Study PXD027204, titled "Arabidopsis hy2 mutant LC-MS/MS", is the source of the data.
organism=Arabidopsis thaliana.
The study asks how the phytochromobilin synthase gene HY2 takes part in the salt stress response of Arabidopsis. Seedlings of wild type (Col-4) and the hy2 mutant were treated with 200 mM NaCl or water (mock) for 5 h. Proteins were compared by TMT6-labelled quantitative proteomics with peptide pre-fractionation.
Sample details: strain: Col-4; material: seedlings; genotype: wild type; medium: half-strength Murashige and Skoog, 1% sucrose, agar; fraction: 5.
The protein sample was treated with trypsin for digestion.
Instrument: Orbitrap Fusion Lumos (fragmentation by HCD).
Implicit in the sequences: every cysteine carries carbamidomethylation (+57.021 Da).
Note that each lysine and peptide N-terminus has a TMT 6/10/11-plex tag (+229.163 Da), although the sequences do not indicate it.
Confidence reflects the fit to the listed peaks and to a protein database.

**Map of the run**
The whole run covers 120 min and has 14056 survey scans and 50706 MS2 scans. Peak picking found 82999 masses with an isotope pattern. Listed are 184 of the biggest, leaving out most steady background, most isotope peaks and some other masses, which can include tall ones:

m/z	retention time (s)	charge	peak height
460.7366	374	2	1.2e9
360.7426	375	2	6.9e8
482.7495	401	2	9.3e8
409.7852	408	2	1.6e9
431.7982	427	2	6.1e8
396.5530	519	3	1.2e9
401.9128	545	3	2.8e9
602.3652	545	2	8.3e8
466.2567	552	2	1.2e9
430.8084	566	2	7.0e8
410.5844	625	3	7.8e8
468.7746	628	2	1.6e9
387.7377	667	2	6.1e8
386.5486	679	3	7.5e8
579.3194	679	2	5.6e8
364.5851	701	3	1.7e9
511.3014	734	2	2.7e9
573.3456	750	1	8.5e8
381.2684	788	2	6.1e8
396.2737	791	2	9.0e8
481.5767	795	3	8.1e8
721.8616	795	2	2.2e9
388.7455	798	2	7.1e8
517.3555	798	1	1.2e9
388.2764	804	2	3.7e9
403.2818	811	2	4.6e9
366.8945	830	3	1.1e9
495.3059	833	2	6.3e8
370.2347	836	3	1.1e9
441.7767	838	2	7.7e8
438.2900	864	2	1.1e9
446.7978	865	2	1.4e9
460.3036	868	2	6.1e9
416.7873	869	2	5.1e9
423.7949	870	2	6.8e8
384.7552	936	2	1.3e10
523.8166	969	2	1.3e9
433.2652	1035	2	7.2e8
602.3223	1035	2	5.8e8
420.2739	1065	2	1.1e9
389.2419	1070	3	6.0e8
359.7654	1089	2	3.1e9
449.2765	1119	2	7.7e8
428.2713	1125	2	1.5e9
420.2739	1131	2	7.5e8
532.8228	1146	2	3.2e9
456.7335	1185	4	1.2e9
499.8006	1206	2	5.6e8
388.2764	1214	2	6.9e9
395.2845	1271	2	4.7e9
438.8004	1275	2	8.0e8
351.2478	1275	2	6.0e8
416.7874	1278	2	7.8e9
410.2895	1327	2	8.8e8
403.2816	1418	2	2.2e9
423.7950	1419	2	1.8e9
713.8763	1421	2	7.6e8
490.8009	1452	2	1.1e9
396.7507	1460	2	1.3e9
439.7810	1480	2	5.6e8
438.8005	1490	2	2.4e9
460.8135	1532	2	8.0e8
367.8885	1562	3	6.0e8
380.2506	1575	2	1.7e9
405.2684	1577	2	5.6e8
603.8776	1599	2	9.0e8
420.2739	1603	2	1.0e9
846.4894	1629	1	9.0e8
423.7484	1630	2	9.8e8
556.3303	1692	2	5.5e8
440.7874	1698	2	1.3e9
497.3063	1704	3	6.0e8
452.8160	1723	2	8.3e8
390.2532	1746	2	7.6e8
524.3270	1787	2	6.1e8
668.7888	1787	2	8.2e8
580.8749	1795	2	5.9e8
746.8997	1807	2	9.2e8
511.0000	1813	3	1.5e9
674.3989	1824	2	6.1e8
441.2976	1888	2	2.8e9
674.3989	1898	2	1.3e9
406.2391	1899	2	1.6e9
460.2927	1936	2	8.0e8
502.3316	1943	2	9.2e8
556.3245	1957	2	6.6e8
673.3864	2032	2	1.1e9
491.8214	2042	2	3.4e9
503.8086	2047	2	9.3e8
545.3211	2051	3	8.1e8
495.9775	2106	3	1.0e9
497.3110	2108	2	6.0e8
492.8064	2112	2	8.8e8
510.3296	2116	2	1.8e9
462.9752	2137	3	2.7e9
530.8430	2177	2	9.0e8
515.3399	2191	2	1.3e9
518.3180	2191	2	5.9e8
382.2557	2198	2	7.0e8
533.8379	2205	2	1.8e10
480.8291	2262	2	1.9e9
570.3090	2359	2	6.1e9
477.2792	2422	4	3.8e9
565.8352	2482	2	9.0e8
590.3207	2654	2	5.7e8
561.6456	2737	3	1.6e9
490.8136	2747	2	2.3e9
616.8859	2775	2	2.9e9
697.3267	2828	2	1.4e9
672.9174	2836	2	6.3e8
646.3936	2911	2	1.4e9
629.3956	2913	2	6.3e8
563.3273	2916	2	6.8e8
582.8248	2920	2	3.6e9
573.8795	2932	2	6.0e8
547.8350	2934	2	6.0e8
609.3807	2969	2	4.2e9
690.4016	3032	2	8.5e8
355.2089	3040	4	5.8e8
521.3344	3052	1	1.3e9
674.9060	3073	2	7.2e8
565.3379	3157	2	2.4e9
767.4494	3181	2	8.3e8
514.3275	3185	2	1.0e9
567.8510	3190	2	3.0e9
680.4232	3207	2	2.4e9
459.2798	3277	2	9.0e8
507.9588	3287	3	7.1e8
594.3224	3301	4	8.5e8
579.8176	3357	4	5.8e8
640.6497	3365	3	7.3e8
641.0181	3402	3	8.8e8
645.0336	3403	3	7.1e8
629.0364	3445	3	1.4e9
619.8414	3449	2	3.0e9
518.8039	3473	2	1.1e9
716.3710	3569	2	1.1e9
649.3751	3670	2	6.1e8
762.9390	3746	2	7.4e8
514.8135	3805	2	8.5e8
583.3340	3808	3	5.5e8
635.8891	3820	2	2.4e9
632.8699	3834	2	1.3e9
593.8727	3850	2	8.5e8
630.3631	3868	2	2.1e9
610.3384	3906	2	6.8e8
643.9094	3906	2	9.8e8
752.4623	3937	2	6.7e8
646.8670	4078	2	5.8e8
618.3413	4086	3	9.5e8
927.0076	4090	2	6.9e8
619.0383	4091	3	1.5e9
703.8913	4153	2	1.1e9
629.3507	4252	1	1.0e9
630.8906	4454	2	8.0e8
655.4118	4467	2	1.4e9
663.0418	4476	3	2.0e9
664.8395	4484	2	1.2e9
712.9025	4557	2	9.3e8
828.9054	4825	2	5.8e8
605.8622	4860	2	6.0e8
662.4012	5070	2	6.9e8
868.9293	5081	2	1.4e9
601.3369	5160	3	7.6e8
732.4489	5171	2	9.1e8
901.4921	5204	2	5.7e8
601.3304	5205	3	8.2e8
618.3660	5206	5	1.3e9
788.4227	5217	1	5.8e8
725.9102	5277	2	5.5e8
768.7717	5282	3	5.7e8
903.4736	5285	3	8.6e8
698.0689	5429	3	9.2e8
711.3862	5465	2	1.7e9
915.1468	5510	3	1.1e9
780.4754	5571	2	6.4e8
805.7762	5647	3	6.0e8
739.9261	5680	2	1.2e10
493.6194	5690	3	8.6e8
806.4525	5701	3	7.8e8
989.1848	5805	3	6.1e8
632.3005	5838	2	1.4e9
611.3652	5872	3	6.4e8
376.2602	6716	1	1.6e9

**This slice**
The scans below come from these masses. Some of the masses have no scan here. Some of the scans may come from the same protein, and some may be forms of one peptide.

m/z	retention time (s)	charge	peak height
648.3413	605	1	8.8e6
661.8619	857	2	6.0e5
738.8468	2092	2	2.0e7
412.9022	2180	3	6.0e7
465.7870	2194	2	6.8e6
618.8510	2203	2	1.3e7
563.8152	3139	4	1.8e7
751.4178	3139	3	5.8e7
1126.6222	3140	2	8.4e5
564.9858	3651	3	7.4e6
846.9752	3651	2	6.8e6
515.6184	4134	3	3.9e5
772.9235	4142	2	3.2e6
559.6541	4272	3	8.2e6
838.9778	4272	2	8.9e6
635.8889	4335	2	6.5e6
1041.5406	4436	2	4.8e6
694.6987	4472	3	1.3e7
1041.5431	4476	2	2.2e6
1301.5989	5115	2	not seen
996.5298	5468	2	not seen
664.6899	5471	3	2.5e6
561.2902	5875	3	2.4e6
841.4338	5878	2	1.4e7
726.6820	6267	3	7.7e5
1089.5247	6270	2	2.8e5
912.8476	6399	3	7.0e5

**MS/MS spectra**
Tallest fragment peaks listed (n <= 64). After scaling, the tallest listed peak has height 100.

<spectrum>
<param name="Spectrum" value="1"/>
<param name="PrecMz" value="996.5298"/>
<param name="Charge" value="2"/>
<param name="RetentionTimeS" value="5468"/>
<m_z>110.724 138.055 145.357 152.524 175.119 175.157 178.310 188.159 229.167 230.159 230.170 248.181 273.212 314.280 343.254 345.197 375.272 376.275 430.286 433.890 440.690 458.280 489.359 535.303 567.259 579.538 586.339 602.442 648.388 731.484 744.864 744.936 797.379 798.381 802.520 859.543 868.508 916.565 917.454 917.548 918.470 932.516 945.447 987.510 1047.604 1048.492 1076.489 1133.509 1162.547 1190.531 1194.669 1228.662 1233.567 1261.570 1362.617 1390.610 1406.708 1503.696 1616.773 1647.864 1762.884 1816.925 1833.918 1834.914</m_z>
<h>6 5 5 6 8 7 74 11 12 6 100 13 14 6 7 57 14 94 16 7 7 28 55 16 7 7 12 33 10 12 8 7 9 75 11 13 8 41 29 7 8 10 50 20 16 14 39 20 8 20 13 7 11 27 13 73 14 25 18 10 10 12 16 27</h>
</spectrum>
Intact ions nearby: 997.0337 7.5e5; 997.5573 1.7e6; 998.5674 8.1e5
Fragment matches: 230.17 [cleaved tag] | 345.20 [b1+] | 376.28 [y1+] | 430.29 [a2+] | 458.28 [b2+] | 489.36 [y2+] | 586.34 [b3+] | 602.44 [y3+] | 731.48 [y4+] | 798.38 [b5+] | 802.52 [y5+] | 859.54 [y6+] | 916.57 [y7+] | 917.45 [a6+] | 945.45 [b6+] | 1047.60 [y8+] | 1048.49 [a7+] | 1076.49 [b7+] | 1133.51 [b8+] | 1190.53 [b9+] | 1194.67 [y9+] | 1233.57 [a10+] | 1261.57 [b10+] | 1362.62 [a11+] | 1390.61 [b11+] | 1406.71 [y11+] | 1503.70 [b12+] | 1616.77 [b13+] | 1647.86 [y13+]
Peptide matches:
1. DLQD[-18.0106]DFMGGAEIIK | about even
2. DLQDD[-18.0106]FMGGAEIIK | about even
The fragments leave the site open.

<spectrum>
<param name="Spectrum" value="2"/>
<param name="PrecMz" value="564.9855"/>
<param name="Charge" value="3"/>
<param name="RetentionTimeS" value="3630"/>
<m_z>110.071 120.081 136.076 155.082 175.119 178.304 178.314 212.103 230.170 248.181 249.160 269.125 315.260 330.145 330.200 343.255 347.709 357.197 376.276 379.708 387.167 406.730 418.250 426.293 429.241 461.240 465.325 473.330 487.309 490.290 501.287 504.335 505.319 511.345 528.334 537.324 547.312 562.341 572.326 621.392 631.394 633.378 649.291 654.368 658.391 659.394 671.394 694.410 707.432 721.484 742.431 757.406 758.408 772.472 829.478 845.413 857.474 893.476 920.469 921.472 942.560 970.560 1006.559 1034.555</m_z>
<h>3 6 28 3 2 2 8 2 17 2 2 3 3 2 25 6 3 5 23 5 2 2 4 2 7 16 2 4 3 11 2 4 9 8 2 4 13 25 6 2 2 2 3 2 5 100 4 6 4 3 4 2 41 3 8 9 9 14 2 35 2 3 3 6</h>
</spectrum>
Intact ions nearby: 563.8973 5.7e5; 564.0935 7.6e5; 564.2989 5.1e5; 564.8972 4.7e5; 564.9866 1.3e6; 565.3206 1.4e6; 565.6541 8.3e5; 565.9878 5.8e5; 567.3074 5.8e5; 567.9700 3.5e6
Fragment matches: 136.08 [immonium Y] | 155.08 [internal-GP] | 212.10 [internal-PN] | 230.17 [cleaved tag] | 269.13 [internal-GPN] | 315.26 [a1+] | 330.20 [y4++] | 343.26 [b1+] | 376.28 [y1+] | 426.29 [b2-CH4SO+] | 487.31 [y2-H2O+] | 490.29 [b2+] | 505.32 [y2+] | 547.31 [b3+] | 562.34 [y3+] | 659.39 [y4+] | 694.41 [b5-CH4SO+] | 758.41 [b5+] | 772.47 [y5+] | 857.47 [b6-CH4SO+] | 893.48 [a6+] | 921.47 [b6+] | 970.56 [b7-CH4SO+] | 1006.56 [a7+] | 1034.56 [b7+]
Peptide matches:
1. IM[+15.9949]GPNYIPGEK | almost certain

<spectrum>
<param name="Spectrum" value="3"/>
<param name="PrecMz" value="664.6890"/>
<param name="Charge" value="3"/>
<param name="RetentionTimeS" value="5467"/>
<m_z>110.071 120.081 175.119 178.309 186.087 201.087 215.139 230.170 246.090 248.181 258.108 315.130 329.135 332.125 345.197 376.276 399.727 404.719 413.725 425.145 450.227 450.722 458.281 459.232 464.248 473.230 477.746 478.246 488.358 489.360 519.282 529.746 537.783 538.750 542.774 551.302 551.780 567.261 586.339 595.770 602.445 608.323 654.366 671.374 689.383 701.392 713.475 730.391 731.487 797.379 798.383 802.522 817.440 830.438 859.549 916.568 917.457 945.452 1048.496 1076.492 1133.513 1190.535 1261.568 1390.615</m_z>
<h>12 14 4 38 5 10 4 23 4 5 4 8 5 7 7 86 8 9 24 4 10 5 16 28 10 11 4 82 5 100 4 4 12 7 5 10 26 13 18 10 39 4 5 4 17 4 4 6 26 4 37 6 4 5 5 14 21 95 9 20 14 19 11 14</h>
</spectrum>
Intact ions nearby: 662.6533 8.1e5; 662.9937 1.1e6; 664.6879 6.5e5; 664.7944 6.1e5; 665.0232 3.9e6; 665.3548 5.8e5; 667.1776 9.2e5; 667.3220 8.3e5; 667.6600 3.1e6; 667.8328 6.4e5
Fragment matches: 120.08 [immonium F] | 186.09 [internal-GGA] | 201.09 [internal-AE] | 230.17 [cleaved tag] | 246.09 [internal-MGG] | 258.11 [internal-GAE] | 315.13 [internal-GGAE] | 345.20 [b1+] | 376.28 [y1+] | 458.28 [b2+] | 489.36 [y2+] | 586.34 [b3+] | 602.45 [y3+] | 713.48 [y4-H2O+] | 731.49 [y4+] | 798.38 [b5+] | 802.52 [y5+] | 859.55 [y6+] | 916.57 [y7+] | 917.46 [a6+] | 945.45 [b6+] | 1048.50 [a7+] | 1076.49 [b7+] | 1133.51 [b8+] | 1190.54 [b9+] | 1261.57 [b10+] | 1390.62 [b11+]
Peptide matches:
1. DLQD[-18.0106]DFMGGAEIIK | about even
2. DLQDD[-18.0106]FMGGAEIIK | about even
The fragments leave the site open.

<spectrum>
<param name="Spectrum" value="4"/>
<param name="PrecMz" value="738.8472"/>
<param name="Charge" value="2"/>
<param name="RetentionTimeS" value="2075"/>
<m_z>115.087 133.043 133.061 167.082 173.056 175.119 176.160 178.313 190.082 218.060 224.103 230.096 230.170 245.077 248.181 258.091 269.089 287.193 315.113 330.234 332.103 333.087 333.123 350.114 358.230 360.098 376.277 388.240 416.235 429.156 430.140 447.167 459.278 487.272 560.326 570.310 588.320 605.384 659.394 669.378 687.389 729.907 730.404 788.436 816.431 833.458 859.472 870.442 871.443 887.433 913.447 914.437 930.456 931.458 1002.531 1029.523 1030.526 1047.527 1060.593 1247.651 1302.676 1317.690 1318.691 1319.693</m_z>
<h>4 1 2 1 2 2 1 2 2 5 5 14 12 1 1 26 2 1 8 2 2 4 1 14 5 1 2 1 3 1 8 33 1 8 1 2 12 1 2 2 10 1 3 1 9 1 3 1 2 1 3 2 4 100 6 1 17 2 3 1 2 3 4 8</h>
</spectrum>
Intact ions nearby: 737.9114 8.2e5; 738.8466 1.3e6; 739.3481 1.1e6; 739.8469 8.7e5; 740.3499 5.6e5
Fragment matches: 133.04 [immonium C(cam)] | 133.06 [y1+] | 173.06 [y2-NH3+] | 190.08 [y2+] | 218.06 [internal-CG] | 230.10 [internal-PC-CO] | 230.17 [cleaved tag] | 245.08 [internal-ED] | 258.09 [internal-PC] | 315.11 [internal-PCG] | 330.23 [a1+] | 332.10 [y3-H2O+] | 333.09 [y3-NH3+] | 350.11 [y3+] | 358.23 [b1+] | 429.16 [y4-H2O+] | 430.14 [y4-NH3+] | 447.17 [y4+] | 459.28 [a2+] | 487.27 [b2+] | 560.33 [a3+] | 570.31 [b3-H2O+] | 588.32 [b3+] | 659.39 [a4+] | 669.38 [b4-H2O+] | 687.39 [b4+] | 788.44 [a5+] | 816.43 [b5+] | 913.45 [b6-H2O+] | 914.44 [b6-NH3+] | 931.46 [b6+] | 1002.53 [a7+] | 1030.53 [b7+]
Peptide matches:
1. QETVEDVPCGN | almost certain

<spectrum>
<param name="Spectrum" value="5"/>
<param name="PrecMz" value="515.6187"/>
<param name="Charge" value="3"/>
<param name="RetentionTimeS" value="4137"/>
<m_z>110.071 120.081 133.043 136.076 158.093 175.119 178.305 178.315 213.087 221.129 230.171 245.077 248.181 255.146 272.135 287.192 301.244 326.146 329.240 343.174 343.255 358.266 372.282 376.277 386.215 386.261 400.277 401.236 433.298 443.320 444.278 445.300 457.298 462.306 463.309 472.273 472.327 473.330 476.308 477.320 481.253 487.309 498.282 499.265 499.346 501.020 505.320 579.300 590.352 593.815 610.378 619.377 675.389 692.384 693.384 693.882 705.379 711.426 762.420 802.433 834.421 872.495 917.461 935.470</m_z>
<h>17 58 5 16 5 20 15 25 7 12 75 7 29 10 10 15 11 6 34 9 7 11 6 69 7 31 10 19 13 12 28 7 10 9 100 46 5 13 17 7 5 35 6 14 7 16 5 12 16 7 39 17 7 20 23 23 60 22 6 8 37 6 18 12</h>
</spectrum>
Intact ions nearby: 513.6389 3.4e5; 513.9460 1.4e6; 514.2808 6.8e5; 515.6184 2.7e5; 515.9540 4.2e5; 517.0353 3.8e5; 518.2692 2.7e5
Fragment matches: 120.08 [immonium F] | 230.17 [cleaved tag] | 245.08 [internal-DE] | 301.24 [a1+] | 329.24 [b1+] | 358.27 [y1-H2O+] | 376.28 [y1+] | 445.30 [y2-H2O+] | 463.31 [y2+] | 476.31 [b2+] | 590.35 [b3+] | 610.38 [y3+] | 705.38 [b4+] | 711.43 [y4+] | 834.42 [b5+] | 917.46 [b6-H2O+] | 935.47 [b6+]
Peptide matches:
1. VFNDETFSK | almost certain

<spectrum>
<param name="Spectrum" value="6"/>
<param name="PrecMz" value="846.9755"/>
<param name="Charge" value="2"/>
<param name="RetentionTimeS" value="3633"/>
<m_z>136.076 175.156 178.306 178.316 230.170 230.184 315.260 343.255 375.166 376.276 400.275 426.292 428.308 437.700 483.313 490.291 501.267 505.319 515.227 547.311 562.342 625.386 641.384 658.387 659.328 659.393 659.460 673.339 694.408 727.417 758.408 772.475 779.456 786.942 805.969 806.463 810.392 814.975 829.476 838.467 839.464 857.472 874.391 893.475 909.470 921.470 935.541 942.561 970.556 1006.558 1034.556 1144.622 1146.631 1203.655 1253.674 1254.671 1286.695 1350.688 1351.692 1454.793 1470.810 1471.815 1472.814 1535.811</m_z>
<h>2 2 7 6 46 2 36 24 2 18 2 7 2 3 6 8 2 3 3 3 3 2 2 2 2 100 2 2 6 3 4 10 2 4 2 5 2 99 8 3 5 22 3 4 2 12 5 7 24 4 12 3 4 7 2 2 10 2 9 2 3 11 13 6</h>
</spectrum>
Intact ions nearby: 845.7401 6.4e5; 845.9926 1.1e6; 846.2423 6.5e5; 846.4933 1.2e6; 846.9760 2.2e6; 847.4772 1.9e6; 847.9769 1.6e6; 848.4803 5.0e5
Same neutral mass as scan 2, in a different charge state and at about the same time. Shared peaks include that scan's b5+, b6+, b7+, y1+, y2+, y3+, y4+ and y5+.
Fragment matches: 136.08 [immonium Y] | 230.17 [cleaved tag] | 315.26 [a1+] | 343.26 [b1+] | 375.17 [internal-PNY] | 376.28 [y1+] | 426.29 [b2-CH4SO+] | 483.31 [b3-CH4SO+] | 490.29 [b2+] | 505.32 [y2+] | 547.31 [b3+] | 562.34 [y3+] | 641.38 [y4-H2O+] | 659.39 [y4+] | 694.41 [b5-CH4SO+] | 758.41 [b5+] | 772.48 [y5+] | 814.98 [parent-CH4SO++] | 838.47 [parent-NH3++] | 857.47 [b6-CH4SO+] | 893.48 [a6+] | 921.47 [b6+] | 935.54 [y6+] | 970.56 [b7-CH4SO+] | 1006.56 [a7+] | 1034.56 [b7+] | 1146.63 [y8+] | 1203.66 [y9+] | 1253.67 [b10-CH4SO+] | 1254.67 [b10-CH4SO+ M+1] | 1286.70 [y10-CH4SO+] | 1350.69 [y10+]
Peptide matches:
1. IM[+15.9949]GPNYIPGEK | almost certain

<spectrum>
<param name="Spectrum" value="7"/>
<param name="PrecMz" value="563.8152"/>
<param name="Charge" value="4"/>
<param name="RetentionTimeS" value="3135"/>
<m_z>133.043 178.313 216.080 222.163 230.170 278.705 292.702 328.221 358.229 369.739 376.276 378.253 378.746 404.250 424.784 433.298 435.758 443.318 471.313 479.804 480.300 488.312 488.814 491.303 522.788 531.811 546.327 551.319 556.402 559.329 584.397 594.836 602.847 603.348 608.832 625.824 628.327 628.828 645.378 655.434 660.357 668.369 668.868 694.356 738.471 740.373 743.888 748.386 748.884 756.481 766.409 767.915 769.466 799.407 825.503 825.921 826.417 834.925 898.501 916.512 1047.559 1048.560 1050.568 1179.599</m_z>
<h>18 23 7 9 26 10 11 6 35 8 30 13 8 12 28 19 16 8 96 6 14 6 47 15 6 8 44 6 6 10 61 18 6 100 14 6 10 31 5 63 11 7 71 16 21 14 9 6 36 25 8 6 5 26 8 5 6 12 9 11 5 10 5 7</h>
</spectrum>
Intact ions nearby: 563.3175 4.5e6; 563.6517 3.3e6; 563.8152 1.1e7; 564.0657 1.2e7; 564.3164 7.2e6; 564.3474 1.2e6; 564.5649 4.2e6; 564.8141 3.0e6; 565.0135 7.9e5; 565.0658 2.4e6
Fragment matches: 133.04 [immonium C(cam)] | 230.17 [cleaved tag] | 358.23 [b1+] | 376.28 [y1+] | 424.78 [y3++] | 443.32 [a2+] | 471.31 [b2+] | 479.80 [y4-H2O++] | 480.30 [y4-NH3++] | 488.81 [y4++] | 491.30 [y2+] | 546.33 [y5++] | 556.40 [a3+] | 584.40 [b3+] | 594.84 [y6-NH3++] | 603.35 [y6++] | 655.43 [b4+] | 660.36 [y7-NH3++] | 668.87 [y7++] | 738.47 [b5-H2O+] | 740.37 [y8-NH3++] | 748.88 [y8++] | 756.48 [b5+] | 799.41 [y9++] | 825.92 [y10-H2O++] | 826.42 [y10-NH3++] | 834.93 [y10++] | 898.50 [b6-H2O+] | 916.51 [b6+] | 1047.56 [b7+]
Peptide matches:
1. QIIATCMNDQKDK | almost certain

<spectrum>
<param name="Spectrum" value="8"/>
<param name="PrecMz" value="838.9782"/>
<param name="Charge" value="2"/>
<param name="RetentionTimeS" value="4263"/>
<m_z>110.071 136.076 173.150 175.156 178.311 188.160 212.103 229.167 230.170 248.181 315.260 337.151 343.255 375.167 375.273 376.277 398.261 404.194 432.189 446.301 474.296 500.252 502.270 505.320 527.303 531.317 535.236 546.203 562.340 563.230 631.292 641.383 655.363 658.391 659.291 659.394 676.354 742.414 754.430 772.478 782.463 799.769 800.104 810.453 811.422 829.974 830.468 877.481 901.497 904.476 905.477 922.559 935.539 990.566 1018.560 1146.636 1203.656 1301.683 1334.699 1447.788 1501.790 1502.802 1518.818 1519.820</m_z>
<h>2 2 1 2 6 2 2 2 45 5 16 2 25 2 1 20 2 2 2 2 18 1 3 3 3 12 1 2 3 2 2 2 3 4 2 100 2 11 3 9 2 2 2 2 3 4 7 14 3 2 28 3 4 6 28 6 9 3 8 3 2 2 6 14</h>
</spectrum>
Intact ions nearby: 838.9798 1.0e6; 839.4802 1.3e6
Compared with scan 2, the neutral mass is about 15.99 Da lighter. The peaks in common include that scan's b1+, y1+, y2+, y3+, y4+ and y5+. Shifted by that mass: that scan's b2+ to 474.30, b3+ to 531.32, b5+ to 742.41, b6+ to 905.48, b7+ to 1018.56.
Fragment matches: 136.08 [immonium Y] | 212.10 [internal-PN] | 230.17 [cleaved tag] | 315.26 [a1+] | 343.26 [b1+] | 375.17 [internal-PNY] | 376.28 [y1+] | 432.19 [internal-GPNY] | 446.30 [a2+] | 474.30 [b2+] | 505.32 [y2+] | 531.32 [b3+] | 562.34 [y3+] | 641.38 [y4-H2O+] | 659.39 [y4+] | 742.41 [b5+] | 772.48 [y5+] | 829.97 [parent-H2O++] | 830.47 [parent-NH3++] | 877.48 [a6+] | 905.48 [b6+] | 935.54 [y6+] | 990.57 [a7+] | 1018.56 [b7+] | 1146.64 [y8+] | 1203.66 [y9+] | 1301.68 [b10+] | 1334.70 [y10+]
Peptide matches:
1. IMGPNYIPGEK | almost certain

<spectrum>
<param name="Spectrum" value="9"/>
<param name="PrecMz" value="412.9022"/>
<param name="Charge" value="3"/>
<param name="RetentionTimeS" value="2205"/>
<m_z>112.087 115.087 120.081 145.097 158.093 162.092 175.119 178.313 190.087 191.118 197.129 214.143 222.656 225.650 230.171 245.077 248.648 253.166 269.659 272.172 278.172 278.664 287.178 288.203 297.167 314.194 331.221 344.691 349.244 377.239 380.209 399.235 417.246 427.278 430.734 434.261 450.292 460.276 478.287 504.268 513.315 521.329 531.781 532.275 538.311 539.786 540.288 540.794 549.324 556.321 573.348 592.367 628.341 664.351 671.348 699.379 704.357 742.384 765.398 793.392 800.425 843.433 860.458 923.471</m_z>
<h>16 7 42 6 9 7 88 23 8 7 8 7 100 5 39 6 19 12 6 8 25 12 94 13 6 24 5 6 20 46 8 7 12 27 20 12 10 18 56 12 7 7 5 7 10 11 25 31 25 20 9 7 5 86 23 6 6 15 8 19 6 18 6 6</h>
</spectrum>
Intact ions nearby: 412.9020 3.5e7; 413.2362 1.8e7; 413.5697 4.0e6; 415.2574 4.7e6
Fragment matches: 112.09 [immonium R-NH3] | 120.08 [immonium F] | 158.09 [y1-NH3+] | 175.12 [y1+] | 214.14 [y3-NH3++] | 222.66 [y3++] | 230.17 [cleaved tag] | 245.08 [internal-DE] | 278.17 [y4-H2O++] | 278.66 [y4-NH3++] | 287.18 [y4++] | 314.19 [y2-NH3+] | 331.22 [y2+] | 344.69 [y5++] | 349.24 [a1+] | 377.24 [b1+] | 380.21 [y6++] | 399.24 [internal-ELR] | 427.28 [y3-NH3+] | 430.73 [y7++] | 450.29 [a2+] | 460.28 [b2-H2O+] | 478.29 [b2+] | 521.33 [a3+] | 549.32 [b3+] | 556.32 [y4-NH3+] | 573.35 [y4+] | 664.35 [b4+] | 671.35 [y5-NH3+] | 742.38 [y6-NH3+] | 765.40 [a5+] | 793.39 [b5+] | 843.43 [y7-NH3+] | 860.46 [y7+]
Peptide matches:
1. FTADELRR | almost certain

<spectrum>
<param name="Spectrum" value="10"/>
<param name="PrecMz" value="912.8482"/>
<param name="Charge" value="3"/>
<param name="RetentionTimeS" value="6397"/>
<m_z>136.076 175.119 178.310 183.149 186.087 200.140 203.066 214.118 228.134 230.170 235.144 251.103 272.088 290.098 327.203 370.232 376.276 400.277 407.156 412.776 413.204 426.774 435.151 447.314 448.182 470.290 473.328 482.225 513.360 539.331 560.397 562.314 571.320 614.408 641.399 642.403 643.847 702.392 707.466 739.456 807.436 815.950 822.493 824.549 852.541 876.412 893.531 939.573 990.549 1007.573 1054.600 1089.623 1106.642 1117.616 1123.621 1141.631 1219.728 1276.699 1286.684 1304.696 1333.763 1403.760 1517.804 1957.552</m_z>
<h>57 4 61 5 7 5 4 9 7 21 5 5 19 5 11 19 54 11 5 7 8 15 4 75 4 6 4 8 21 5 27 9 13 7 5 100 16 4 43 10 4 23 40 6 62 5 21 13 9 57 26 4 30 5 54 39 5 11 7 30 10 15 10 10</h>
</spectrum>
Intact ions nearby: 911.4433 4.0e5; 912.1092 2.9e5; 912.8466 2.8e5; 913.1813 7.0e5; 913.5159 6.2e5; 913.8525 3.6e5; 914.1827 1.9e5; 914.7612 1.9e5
Fragment matches: 136.08 [immonium Y] | 186.09 [internal-NA] | 200.14 [internal-NL-CO] | 203.07 [internal-SD] | 214.12 [internal-VN] | 228.13 [internal-NL] | 230.17 [cleaved tag] | 251.10 [internal-SY] | 272.09 [internal-SDS-H2O] | 290.10 [internal-SDS] | 327.20 [internal-VNL] | 376.28 [y1+] | 400.28 [b2+] | 413.20 [internal-PISD] | 447.31 [y2+] | 448.18 [internal-NADF] | 513.36 [b3+] | 560.40 [y3+] | 614.41 [a4+] | 642.40 [b4+] | 707.47 [y4+] | 739.46 [b5+] | 822.49 [y5+] | 824.55 [a6+] | 852.54 [b6+] | 893.53 [y6+] | 939.57 [b7+] | 990.55 [y7-NH3+] | 1007.57 [y7+] | 1054.60 [b8+] | 1089.62 [y8-NH3+] | 1106.64 [y8+] | 1123.62 [b9-H2O+] | 1141.63 [b9+] | 1219.73 [y9+] | 1276.70 [a10+] | 1286.68 [b10-H2O+] | 1304.70 [b10+] | 1333.76 [y10+] | 1403.76 [b11+] | 1517.80 [b12+]
Peptide matches:
1. GIIEPISDSYVNLVNADFIAK | almost certain

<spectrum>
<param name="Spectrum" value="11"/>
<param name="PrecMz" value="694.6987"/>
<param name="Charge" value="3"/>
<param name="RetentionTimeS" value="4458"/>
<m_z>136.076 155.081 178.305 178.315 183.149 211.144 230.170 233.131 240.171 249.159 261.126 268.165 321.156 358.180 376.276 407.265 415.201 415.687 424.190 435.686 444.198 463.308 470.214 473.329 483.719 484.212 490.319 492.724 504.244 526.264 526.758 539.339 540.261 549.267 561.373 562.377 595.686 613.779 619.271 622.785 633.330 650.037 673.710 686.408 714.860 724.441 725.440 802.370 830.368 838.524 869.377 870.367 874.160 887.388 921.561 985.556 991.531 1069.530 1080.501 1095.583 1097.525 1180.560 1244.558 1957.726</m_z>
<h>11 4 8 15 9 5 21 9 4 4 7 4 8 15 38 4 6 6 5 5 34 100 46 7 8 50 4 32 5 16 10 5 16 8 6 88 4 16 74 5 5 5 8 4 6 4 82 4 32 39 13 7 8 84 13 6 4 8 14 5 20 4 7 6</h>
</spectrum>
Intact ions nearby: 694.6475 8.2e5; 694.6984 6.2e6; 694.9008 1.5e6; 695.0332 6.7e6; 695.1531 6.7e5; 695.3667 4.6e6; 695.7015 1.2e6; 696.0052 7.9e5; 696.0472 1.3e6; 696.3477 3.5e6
Fragment matches: 136.08 [immonium Y] | 155.08 [internal-GP] | 183.15 [internal-PL-CO] | 211.14 [internal-PL] | 230.17 [cleaved tag] | 233.13 [internal-LM[+15.9949]-CO] | 261.13 [internal-LM[+15.9949]] | 268.17 [internal-GPL] | 358.18 [internal-PLM[+15.9949]] | 376.28 [y1+] | 415.20 [internal-GPLM[+15.9949]] | 424.19 [internal-M[+15.9949]LY] | 463.31 [y2+] | 504.24 [b2+] | 562.38 [y3+] | 619.27 [b3+] | 725.44 [y4+] | 802.37 [a5+] | 830.37 [b5+] | 838.52 [y5+] | 869.38 [b6-H2O+] | 870.37 [b6-NH3+] | 887.39 [b6+] | 921.56 [y6-CH4SO+] | 985.56 [y6+] | 1069.53 [a8+] | 1080.50 [b8-NH3+] | 1097.53 [b8+] | 1180.56 [b9-CH4SO+] | 1244.56 [b9+]
Peptide matches:
1. NCDPNGPLM[+15.9949]LYVSK | almost certain

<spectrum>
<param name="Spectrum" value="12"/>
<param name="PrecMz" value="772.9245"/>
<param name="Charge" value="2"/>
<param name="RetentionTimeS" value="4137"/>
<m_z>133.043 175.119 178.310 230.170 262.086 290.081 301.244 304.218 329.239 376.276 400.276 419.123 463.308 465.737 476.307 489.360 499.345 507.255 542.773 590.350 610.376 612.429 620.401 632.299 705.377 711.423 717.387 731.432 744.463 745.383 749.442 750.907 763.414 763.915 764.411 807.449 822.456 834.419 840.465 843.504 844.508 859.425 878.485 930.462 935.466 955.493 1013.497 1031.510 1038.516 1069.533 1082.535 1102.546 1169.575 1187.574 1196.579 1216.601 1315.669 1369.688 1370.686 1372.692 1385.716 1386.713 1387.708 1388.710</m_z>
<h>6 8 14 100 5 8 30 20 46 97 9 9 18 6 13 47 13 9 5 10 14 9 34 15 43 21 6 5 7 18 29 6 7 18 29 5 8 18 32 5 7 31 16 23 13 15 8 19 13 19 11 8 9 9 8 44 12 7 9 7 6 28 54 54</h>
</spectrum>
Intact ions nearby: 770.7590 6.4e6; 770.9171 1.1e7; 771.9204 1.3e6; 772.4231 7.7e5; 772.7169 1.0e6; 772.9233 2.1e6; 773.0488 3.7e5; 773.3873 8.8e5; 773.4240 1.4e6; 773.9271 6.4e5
The same neutral mass as scan 5, in a different charge state and at about the same time. Recurring here: scan 5's b3+, b4+, b5+, b6+, y1+, y2+, y3+ and y4+.
Fragment matches: 230.17 [cleaved tag] | 301.24 [a1+] | 329.24 [b1+] | 376.28 [y1+] | 463.31 [y2+] | 476.31 [b2+] | 590.35 [b3+] | 610.38 [y3+] | 705.38 [b4+] | 711.42 [y4+] | 763.92 [parent-H2O++] | 764.41 [parent-NH3++] | 822.46 [y5-H2O+] | 834.42 [b5+] | 840.47 [y5+] | 935.47 [b6+] | 955.49 [y6+] | 1069.53 [y7+] | 1082.54 [b7+] | 1169.58 [b8+] | 1216.60 [y8+]
Peptide matches:
1. VFNDETFSK | almost certain

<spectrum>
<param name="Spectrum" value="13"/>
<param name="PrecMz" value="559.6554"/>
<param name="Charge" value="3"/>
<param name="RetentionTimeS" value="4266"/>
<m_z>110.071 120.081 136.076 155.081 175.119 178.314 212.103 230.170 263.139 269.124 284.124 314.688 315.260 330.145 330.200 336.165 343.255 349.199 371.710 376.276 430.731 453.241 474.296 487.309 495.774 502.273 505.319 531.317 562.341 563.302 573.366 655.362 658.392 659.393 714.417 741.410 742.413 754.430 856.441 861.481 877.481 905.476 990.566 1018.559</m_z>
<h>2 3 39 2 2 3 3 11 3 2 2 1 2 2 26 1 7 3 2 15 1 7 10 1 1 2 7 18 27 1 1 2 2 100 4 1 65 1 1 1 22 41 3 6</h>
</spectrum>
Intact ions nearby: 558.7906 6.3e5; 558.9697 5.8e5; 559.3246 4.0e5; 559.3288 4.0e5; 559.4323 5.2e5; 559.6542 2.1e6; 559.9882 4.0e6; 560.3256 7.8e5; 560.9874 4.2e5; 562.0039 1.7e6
The same neutral mass as scan 8, in a different charge state and at about the same time. Shared peaks include that scan's b3+, b5+, b6+, b7+, y1+, y2+, y3+ and y4+.
Fragment matches: 136.08 [immonium Y] | 155.08 [internal-GP] | 212.10 [internal-PN] | 230.17 [cleaved tag] | 269.12 [internal-GPN] | 284.12 [internal-PGE] | 315.26 [a1+] | 330.20 [y4++] | 343.26 [b1+] | 376.28 [y1+] | 474.30 [b2+] | 487.31 [y2-H2O+] | 505.32 [y2+] | 531.32 [b3+] | 562.34 [y3+] | 659.39 [y4+] | 714.42 [a5+] | 742.41 [b5+] | 877.48 [a6+] | 905.48 [b6+] | 990.57 [a7+] | 1018.56 [b7+]
Peptide matches:
1. IMGPNYIPGEK | almost certain

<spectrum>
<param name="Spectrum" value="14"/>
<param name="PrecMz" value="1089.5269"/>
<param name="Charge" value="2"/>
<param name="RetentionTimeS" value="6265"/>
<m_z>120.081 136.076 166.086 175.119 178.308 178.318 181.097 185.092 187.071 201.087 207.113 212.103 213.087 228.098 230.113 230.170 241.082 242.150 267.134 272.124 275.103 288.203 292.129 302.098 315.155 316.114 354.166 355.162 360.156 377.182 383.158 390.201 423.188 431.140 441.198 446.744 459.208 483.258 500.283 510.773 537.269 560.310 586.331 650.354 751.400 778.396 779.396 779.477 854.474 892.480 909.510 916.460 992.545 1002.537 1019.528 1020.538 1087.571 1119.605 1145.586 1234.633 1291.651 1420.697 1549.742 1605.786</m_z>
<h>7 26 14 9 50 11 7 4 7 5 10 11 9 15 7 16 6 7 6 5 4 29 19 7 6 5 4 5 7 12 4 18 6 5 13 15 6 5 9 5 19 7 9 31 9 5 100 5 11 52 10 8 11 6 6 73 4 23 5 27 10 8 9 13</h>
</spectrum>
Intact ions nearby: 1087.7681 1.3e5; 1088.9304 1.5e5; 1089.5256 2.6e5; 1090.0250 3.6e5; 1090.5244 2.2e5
Fragment matches: 120.08 [immonium F] | 136.08 [immonium Y] | 166.09 [y1+] | 187.07 [internal-GE] | 201.09 [internal-EA] | 212.10 [internal-QT-H2O] | 230.11 [internal-QT] | 230.17 [cleaved tag] | 242.15 [internal-LQ] | 267.13 [y2+] | 272.12 [internal-VDG] | 292.13 [internal-YQ] | 302.10 [internal-DGE] | 316.11 [internal-GEE] | 377.18 [y3-H2O+] | 390.20 [b1+] | 431.14 [internal-DGEE] | 537.27 [b2+] | 650.35 [b3+] | 751.40 [a4+] | 779.40 [b4+] | 892.48 [b5+] | 992.55 [a6+] | 1002.54 [b6-H2O+] | 1020.54 [b6+] | 1119.61 [b7+] | 1234.63 [b8+] | 1291.65 [b9+] | 1420.70 [b10+] | 1549.74 [b11+]
Peptide matches:
1. CFLELQVDGEEAYQTF | highly likely

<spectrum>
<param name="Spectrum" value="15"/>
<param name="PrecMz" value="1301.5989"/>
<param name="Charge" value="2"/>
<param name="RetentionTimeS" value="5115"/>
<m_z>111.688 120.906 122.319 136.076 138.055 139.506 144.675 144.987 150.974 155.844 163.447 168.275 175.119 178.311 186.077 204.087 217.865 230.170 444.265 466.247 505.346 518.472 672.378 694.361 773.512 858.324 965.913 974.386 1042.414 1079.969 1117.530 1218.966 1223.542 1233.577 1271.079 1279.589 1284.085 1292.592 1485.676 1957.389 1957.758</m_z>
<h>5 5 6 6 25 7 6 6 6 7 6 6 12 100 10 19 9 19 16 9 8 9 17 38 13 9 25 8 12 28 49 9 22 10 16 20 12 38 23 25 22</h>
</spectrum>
Fragment matches: no assignments
Peptide matches: no confident match

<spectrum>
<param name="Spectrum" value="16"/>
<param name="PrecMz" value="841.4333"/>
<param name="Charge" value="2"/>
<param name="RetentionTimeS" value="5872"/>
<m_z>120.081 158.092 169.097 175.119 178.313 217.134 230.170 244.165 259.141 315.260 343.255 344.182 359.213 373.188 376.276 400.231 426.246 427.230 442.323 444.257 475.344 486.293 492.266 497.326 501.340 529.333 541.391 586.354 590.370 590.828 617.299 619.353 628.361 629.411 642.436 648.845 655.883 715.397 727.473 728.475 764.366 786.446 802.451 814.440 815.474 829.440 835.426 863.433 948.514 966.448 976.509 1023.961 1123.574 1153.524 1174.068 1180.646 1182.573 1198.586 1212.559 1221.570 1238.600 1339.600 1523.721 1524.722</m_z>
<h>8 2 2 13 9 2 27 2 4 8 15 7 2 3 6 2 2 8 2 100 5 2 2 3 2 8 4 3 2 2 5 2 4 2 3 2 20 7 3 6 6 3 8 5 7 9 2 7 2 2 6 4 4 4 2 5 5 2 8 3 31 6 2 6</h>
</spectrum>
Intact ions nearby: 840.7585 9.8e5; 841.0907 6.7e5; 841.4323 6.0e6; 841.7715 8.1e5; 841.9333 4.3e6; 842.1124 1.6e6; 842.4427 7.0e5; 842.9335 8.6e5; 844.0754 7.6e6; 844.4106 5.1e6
Fragment matches: 120.08 [immonium F] | 158.09 [y1-NH3+] | 169.10 [internal-PA] | 175.12 [y1+] | 230.17 [cleaved tag] | 259.14 [y2-NH3+] | 315.26 [a1+] | 343.26 [b1+] | 426.25 [y4-H2O+] | 427.23 [y4-NH3+] | 444.26 [y4+] | 501.34 [a2+] | 529.33 [b2+] | 586.35 [b3+] | 715.40 [b4+] | 829.44 [b5+] | 948.51 [a6+] | 976.51 [b6+] | 1123.57 [b7+] | 1153.52 [y10+] | 1221.57 [b8-NH3+] | 1238.60 [b8+] | 1339.60 [y11+]
Peptide matches:
1. LWGENFFDPATR | almost certain

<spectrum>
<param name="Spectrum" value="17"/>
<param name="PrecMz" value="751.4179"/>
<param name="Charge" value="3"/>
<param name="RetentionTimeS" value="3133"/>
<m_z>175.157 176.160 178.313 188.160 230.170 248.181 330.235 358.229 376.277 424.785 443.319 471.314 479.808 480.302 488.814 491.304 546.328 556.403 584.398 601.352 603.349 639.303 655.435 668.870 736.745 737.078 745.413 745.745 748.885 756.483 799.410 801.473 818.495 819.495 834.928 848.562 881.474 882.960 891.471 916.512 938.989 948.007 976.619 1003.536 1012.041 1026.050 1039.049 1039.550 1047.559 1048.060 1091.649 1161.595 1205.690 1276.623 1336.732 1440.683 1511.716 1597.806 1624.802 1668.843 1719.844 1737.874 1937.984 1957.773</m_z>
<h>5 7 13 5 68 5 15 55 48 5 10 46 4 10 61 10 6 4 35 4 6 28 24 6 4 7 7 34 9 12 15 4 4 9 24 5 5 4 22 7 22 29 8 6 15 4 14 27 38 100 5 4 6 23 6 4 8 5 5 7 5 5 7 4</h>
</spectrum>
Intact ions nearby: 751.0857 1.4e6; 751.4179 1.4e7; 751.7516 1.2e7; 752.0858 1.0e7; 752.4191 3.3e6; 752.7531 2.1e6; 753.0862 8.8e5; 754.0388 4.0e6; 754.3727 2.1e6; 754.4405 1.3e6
Same neutral mass as scan 7, at another charge and at about the same time. Recurring here: scan 7's y3++, y4++, y5++, y6++, y7++, y8++, y9++ and y10++.
Fragment matches: 230.17 [cleaved tag] | 330.24 [a1+] | 358.23 [b1+] | 376.28 [y1+] | 424.79 [y3++] | 443.32 [a2+] | 471.31 [b2+] | 479.81 [y4-H2O++] | 480.30 [y4-NH3++] | 488.81 [y4++] | 491.30 [y2+] | 546.33 [y5++] | 556.40 [a3+] | 584.40 [b3+] | 601.35 [internal-DQK] | 603.35 [y6++] | 655.44 [b4+] | 668.87 [y7++] | 745.41 [parent-H2O+++] | 745.75 [parent-NH3+++] | 748.89 [y8++] | 756.48 [b5+] | 799.41 [y9++] | 834.93 [y10++] | 848.56 [y3+] | 881.47 [b11++] | 882.96 [y11-NH3++] | 891.47 [y11++] | 916.51 [b6+] | 938.99 [b12++] | 948.01 [y12++] | 976.62 [y4+] | 1047.56 [b7+] | 1091.65 [y5+] | 1161.60 [b8+] | 1205.69 [y6+] | 1276.62 [b9+] | 1336.73 [y7+] | 1597.81 [y9+] | 1668.84 [y10+]
Peptide matches:
1. QIIATCMNDQKDK | almost certain

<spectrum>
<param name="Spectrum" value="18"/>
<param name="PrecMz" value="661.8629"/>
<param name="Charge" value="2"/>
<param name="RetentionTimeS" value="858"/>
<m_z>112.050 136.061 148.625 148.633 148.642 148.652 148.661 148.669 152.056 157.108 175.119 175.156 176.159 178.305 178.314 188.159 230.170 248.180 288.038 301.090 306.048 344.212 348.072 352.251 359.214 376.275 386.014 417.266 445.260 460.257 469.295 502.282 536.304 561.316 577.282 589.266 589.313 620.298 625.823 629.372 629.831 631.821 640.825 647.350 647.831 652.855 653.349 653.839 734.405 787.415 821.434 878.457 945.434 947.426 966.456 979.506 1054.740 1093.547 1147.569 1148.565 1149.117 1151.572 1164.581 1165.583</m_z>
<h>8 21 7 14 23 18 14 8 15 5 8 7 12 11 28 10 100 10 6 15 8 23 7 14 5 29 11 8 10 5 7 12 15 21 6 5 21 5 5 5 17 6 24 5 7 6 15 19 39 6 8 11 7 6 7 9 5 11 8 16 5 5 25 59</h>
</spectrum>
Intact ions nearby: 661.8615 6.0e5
Fragment matches: 230.17 [cleaved tag] | 344.21 [b1+] | 376.28 [y1+] | 417.27 [a2+] | 445.26 [b2+] | 502.28 [b3+] | 536.30 [y2+] | 561.32 [a4+] | 589.31 [b4+] | 652.86 [parent-H2O++] | 653.35 [parent-NH3++] | 734.41 [y4+] | 787.42 [b6+] | 821.43 [y5+] | 878.46 [y6+] | 979.51 [y7+]
Peptide matches:
1. NTGSPTCK | almost certain

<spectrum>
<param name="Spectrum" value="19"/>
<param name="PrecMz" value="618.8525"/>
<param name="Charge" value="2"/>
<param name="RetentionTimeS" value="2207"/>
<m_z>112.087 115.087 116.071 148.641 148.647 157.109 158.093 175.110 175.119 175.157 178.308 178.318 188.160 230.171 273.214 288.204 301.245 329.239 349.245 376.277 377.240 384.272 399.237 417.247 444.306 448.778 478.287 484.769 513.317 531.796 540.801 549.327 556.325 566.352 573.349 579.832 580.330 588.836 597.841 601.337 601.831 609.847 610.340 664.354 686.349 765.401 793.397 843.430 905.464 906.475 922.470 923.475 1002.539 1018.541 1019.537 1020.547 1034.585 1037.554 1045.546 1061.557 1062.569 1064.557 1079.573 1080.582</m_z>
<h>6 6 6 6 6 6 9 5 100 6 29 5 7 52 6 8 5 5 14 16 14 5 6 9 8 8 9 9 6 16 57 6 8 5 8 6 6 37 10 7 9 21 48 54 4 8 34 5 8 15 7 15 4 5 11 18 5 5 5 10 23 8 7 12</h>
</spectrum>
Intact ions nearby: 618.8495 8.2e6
The same neutral mass as scan 9, in a different charge state and at about the same time. Shared peaks include scan 9's b1+, b2+, b3+, b4+, b5+, y1+ and y4+.
Fragment matches: 112.09 [immonium R-NH3] | 157.11 [y1-H2O+] | 158.09 [y1-NH3+] | 175.12 [y1+] | 230.17 [cleaved tag] | 349.25 [a1+] | 377.24 [b1+] | 399.24 [internal-ELR] | 444.31 [y3+] | 478.29 [b2+] | 531.80 [b7++] | 549.33 [b3+] | 556.33 [y4-NH3+] | 573.35 [y4+] | 609.85 [parent-H2O++] | 610.34 [parent-NH3++] | 664.35 [b4+] | 765.40 [a5+] | 793.40 [b5+] | 843.43 [y7-NH3+] | 906.48 [b6+]
Peptide matches:
1. FTADELRR | almost certain

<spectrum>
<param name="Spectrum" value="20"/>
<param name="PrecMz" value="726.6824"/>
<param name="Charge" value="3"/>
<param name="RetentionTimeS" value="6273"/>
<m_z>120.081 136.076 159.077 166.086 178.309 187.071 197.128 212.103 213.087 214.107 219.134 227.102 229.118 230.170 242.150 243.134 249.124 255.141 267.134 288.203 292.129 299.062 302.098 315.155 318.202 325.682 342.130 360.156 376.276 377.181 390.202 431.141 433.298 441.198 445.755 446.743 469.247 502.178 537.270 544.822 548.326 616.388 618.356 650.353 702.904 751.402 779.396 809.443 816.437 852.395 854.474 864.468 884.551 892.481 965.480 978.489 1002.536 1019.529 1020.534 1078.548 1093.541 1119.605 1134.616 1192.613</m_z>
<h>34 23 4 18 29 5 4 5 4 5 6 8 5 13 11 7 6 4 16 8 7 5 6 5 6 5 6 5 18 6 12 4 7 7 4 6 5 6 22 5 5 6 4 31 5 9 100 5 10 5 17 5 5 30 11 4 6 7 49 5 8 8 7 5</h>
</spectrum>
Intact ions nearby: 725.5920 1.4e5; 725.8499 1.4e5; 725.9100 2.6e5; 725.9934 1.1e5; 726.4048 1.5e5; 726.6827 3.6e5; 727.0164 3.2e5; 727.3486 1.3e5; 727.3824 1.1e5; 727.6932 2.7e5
Same neutral mass as scan 14, in a different charge state and at about the same time. Recurring here: that scan's b2+, b3+, b4+, b5+, b6+, b7+, y1+ and y2+.
Fragment matches: 120.08 [immonium F] | 136.08 [immonium Y] | 159.08 [internal-GE-CO] | 166.09 [y1+] | 187.07 [internal-GE] | 230.17 [cleaved tag] | 242.15 [internal-LQ] | 243.13 [internal-LE] | 249.12 [y2-H2O+] | 267.13 [y2+] | 292.13 [internal-YQ] | 302.10 [internal-DGE] | 377.18 [y3-H2O+] | 390.20 [b1+] | 431.14 [internal-DGEE] | 537.27 [b2+] | 650.35 [b3+] | 751.40 [a4+] | 779.40 [b4+] | 892.48 [b5+] | 1002.54 [b6-H2O+] | 1020.53 [b6+] | 1119.61 [b7+]
Peptide matches:
1. CFLELQVDGEEAYQTF | almost certain

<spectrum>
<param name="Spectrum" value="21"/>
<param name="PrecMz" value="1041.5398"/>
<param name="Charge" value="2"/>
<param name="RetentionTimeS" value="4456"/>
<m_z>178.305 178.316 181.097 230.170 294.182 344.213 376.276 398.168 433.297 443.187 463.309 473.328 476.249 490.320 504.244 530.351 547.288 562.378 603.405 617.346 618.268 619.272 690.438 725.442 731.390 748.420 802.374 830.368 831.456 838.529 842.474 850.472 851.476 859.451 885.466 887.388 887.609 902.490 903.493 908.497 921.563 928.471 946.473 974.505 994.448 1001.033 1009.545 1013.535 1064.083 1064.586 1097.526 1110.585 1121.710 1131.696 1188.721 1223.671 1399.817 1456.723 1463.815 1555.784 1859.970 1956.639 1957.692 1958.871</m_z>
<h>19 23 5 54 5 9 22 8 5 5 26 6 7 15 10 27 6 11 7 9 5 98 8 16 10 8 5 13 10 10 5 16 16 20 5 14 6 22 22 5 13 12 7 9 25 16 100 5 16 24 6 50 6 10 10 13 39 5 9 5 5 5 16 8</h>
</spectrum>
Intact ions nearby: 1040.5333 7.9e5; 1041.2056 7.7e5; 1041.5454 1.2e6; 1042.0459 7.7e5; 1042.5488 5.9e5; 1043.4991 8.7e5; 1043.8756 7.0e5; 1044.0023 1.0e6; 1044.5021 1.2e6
Same neutral mass as scan 11, in a different charge state and at about the same time. The peaks in common include scan 11's b5+, b6+, b8+, y1+, y2+, y3+, y4+ and y5+.
Fragment matches: 230.17 [cleaved tag] | 344.21 [b1+] | 376.28 [y1+] | 463.31 [y2+] | 476.25 [a2+] | 504.24 [b2+] | 562.38 [y3+] | 619.27 [b3+] | 725.44 [y4+] | 802.37 [a5+] | 830.37 [b5+] | 838.53 [y5+] | 887.39 [b6+] | 921.56 [y6-CH4SO+] | 1009.55 [parent-CH4SO++] | 1097.53 [b8+] | 1131.70 [y8-CH4SO+] | 1188.72 [y9-CH4SO+] | 1399.82 [y11-CH4SO+] | 1463.82 [y11+] | 1555.78 [b12-CH4SO+]
Peptide matches:
1. NCDPNGPLM[+15.9949]LYVSK | almost certain

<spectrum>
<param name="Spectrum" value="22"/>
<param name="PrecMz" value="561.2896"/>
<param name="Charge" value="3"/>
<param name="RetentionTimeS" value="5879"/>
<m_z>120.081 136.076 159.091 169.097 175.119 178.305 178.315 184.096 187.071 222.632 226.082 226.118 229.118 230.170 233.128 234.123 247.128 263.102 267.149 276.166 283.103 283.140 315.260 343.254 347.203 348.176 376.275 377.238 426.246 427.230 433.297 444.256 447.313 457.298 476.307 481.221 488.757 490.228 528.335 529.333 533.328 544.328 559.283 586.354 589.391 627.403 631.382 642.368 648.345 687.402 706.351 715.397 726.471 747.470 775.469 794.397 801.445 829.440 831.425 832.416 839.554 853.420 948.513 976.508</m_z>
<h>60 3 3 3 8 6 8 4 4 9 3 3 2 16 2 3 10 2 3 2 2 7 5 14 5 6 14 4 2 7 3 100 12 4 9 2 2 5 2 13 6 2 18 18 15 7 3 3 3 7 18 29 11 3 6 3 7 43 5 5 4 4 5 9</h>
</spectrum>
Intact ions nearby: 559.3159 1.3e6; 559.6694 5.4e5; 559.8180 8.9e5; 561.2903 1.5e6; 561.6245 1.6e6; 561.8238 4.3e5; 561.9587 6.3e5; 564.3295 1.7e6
Same neutral mass as scan 16, at another charge and at about the same time. Recurring here: scan 16's b1+, b2+, b3+, b4+, b5+, b6+, y1+ and y4+.
Fragment matches: 120.08 [immonium F] | 159.09 [immonium W] | 169.10 [internal-PA] | 175.12 [y1+] | 187.07 [internal-GE] | 222.63 [y4++] | 230.17 [cleaved tag] | 263.10 [internal-FD] | 276.17 [y2+] | 315.26 [a1+] | 343.25 [b1+] | 347.20 [y3+] | 426.25 [y4-H2O+] | 427.23 [y4-NH3+] | 444.26 [y4+] | 529.33 [b2+] | 559.28 [y5+] | 586.35 [b3+] | 687.40 [a4+] | 706.35 [y6+] | 715.40 [b4+] | 801.45 [a5+] | 829.44 [b5+] | 853.42 [y7+] | 948.51 [a6+] | 976.51 [b6+]
Peptide matches:
1. LWGENFFDPATR | almost certain

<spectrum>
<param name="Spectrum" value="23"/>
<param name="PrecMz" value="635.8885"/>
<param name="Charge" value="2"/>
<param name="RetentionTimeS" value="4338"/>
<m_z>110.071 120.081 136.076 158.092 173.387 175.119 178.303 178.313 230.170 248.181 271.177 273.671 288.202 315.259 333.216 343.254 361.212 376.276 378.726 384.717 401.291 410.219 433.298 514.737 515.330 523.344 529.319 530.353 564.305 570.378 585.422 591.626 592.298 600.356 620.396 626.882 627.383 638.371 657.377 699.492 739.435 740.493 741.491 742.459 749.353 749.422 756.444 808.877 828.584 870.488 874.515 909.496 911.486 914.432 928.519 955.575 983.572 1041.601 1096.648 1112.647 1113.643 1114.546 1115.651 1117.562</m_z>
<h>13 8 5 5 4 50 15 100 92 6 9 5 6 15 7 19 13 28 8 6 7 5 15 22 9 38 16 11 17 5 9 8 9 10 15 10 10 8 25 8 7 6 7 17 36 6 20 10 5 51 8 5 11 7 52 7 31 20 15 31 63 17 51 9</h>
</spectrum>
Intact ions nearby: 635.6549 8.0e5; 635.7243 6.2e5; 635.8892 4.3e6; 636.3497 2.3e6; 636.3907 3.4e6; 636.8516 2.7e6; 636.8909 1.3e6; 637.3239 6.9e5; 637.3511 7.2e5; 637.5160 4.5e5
Fragment matches: 158.09 [y1-NH3+] | 175.12 [y1+] | 230.17 [cleaved tag] | 271.18 [y2-NH3+] | 288.20 [y2+] | 315.26 [a1+] | 343.25 [b1+] | 401.29 [y3+] | 515.33 [y4+] | 529.32 [b3+] | 600.36 [b4+] | 626.88 [parent-H2O++] | 627.38 [parent-H2O++ M+1] | 657.38 [b5+] | 742.46 [y7+] | 756.44 [b6+] | 870.49 [b7+] | 911.49 [y9-NH3+] | 928.52 [y9+] | 955.58 [a8+] | 983.57 [b8+] | 1096.65 [b9+]
Peptide matches:
1. LGEAGVNLLR | almost certain

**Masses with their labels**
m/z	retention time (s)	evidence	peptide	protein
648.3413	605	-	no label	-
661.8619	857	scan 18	NTGSPTCK	LOS1
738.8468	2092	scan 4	QETVEDVPCGN	LOS1
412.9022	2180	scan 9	FTADELRR	LOS1
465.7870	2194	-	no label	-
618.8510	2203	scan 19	FTADELRR	LOS1
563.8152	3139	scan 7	QIIATCMNDQKDK	LOS1
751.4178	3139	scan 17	QIIATCMNDQKDK	LOS1
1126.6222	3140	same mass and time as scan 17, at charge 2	QIIATCMNDQKDK	LOS1
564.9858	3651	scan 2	IM[+15.9949]GPNYIPGEK	LOS1
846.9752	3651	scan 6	IM[+15.9949]GPNYIPGEK	LOS1
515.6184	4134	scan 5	VFNDETFSK	PGDH2
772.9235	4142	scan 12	VFNDETFSK	PGDH2
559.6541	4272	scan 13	IMGPNYIPGEK	LOS1
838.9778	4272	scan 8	IMGPNYIPGEK	LOS1
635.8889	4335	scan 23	LGEAGVNLLR	PGDH2
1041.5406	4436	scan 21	NCDPNGPLM[+15.9949]LYVSK	LOS1
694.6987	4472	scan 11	NCDPNGPLM[+15.9949]LYVSK	LOS1
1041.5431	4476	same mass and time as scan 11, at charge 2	NCDPNGPLM[+15.9949]LYVSK	LOS1
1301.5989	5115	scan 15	no label	-
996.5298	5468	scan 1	DLQD[-18.0106]DFMGGAEIIK (site uncertain)	LOS1
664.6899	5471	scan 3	DLQD[-18.0106]DFMGGAEIIK (site uncertain)	LOS1
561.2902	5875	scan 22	LWGENFFDPATR	LOS1
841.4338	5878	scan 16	LWGENFFDPATR	LOS1
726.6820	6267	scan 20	CFLELQVDGEEAYQTF	LOS1
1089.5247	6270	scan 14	CFLELQVDGEEAYQTF	LOS1
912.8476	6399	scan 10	GIIEPISDSYVNLVNADFIAK	PGDH2

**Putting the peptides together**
- Scans 1, 2, 3, 4, 6, 7, 8, 9, 11, 13, 14, 16, 17, 18, 19, 20, 21 and 22: 9 peptides of Elongation factor 2 (LOS1, Q9ASR1). These scans cover residues 4-11, 163-178, 244-255, 261-268, 281-293, 369-382, 411-421, 440-450 and 544-557 of its 843 residues.
- Scans 5, 10, 12 and 23: 3 peptides of D-3-phosphoglycerate dehydrogenase 2, chloroplastic (PGDH2, O04130). These scans cover residues 91-100, 292-300 and 458-478 of its 624 residues.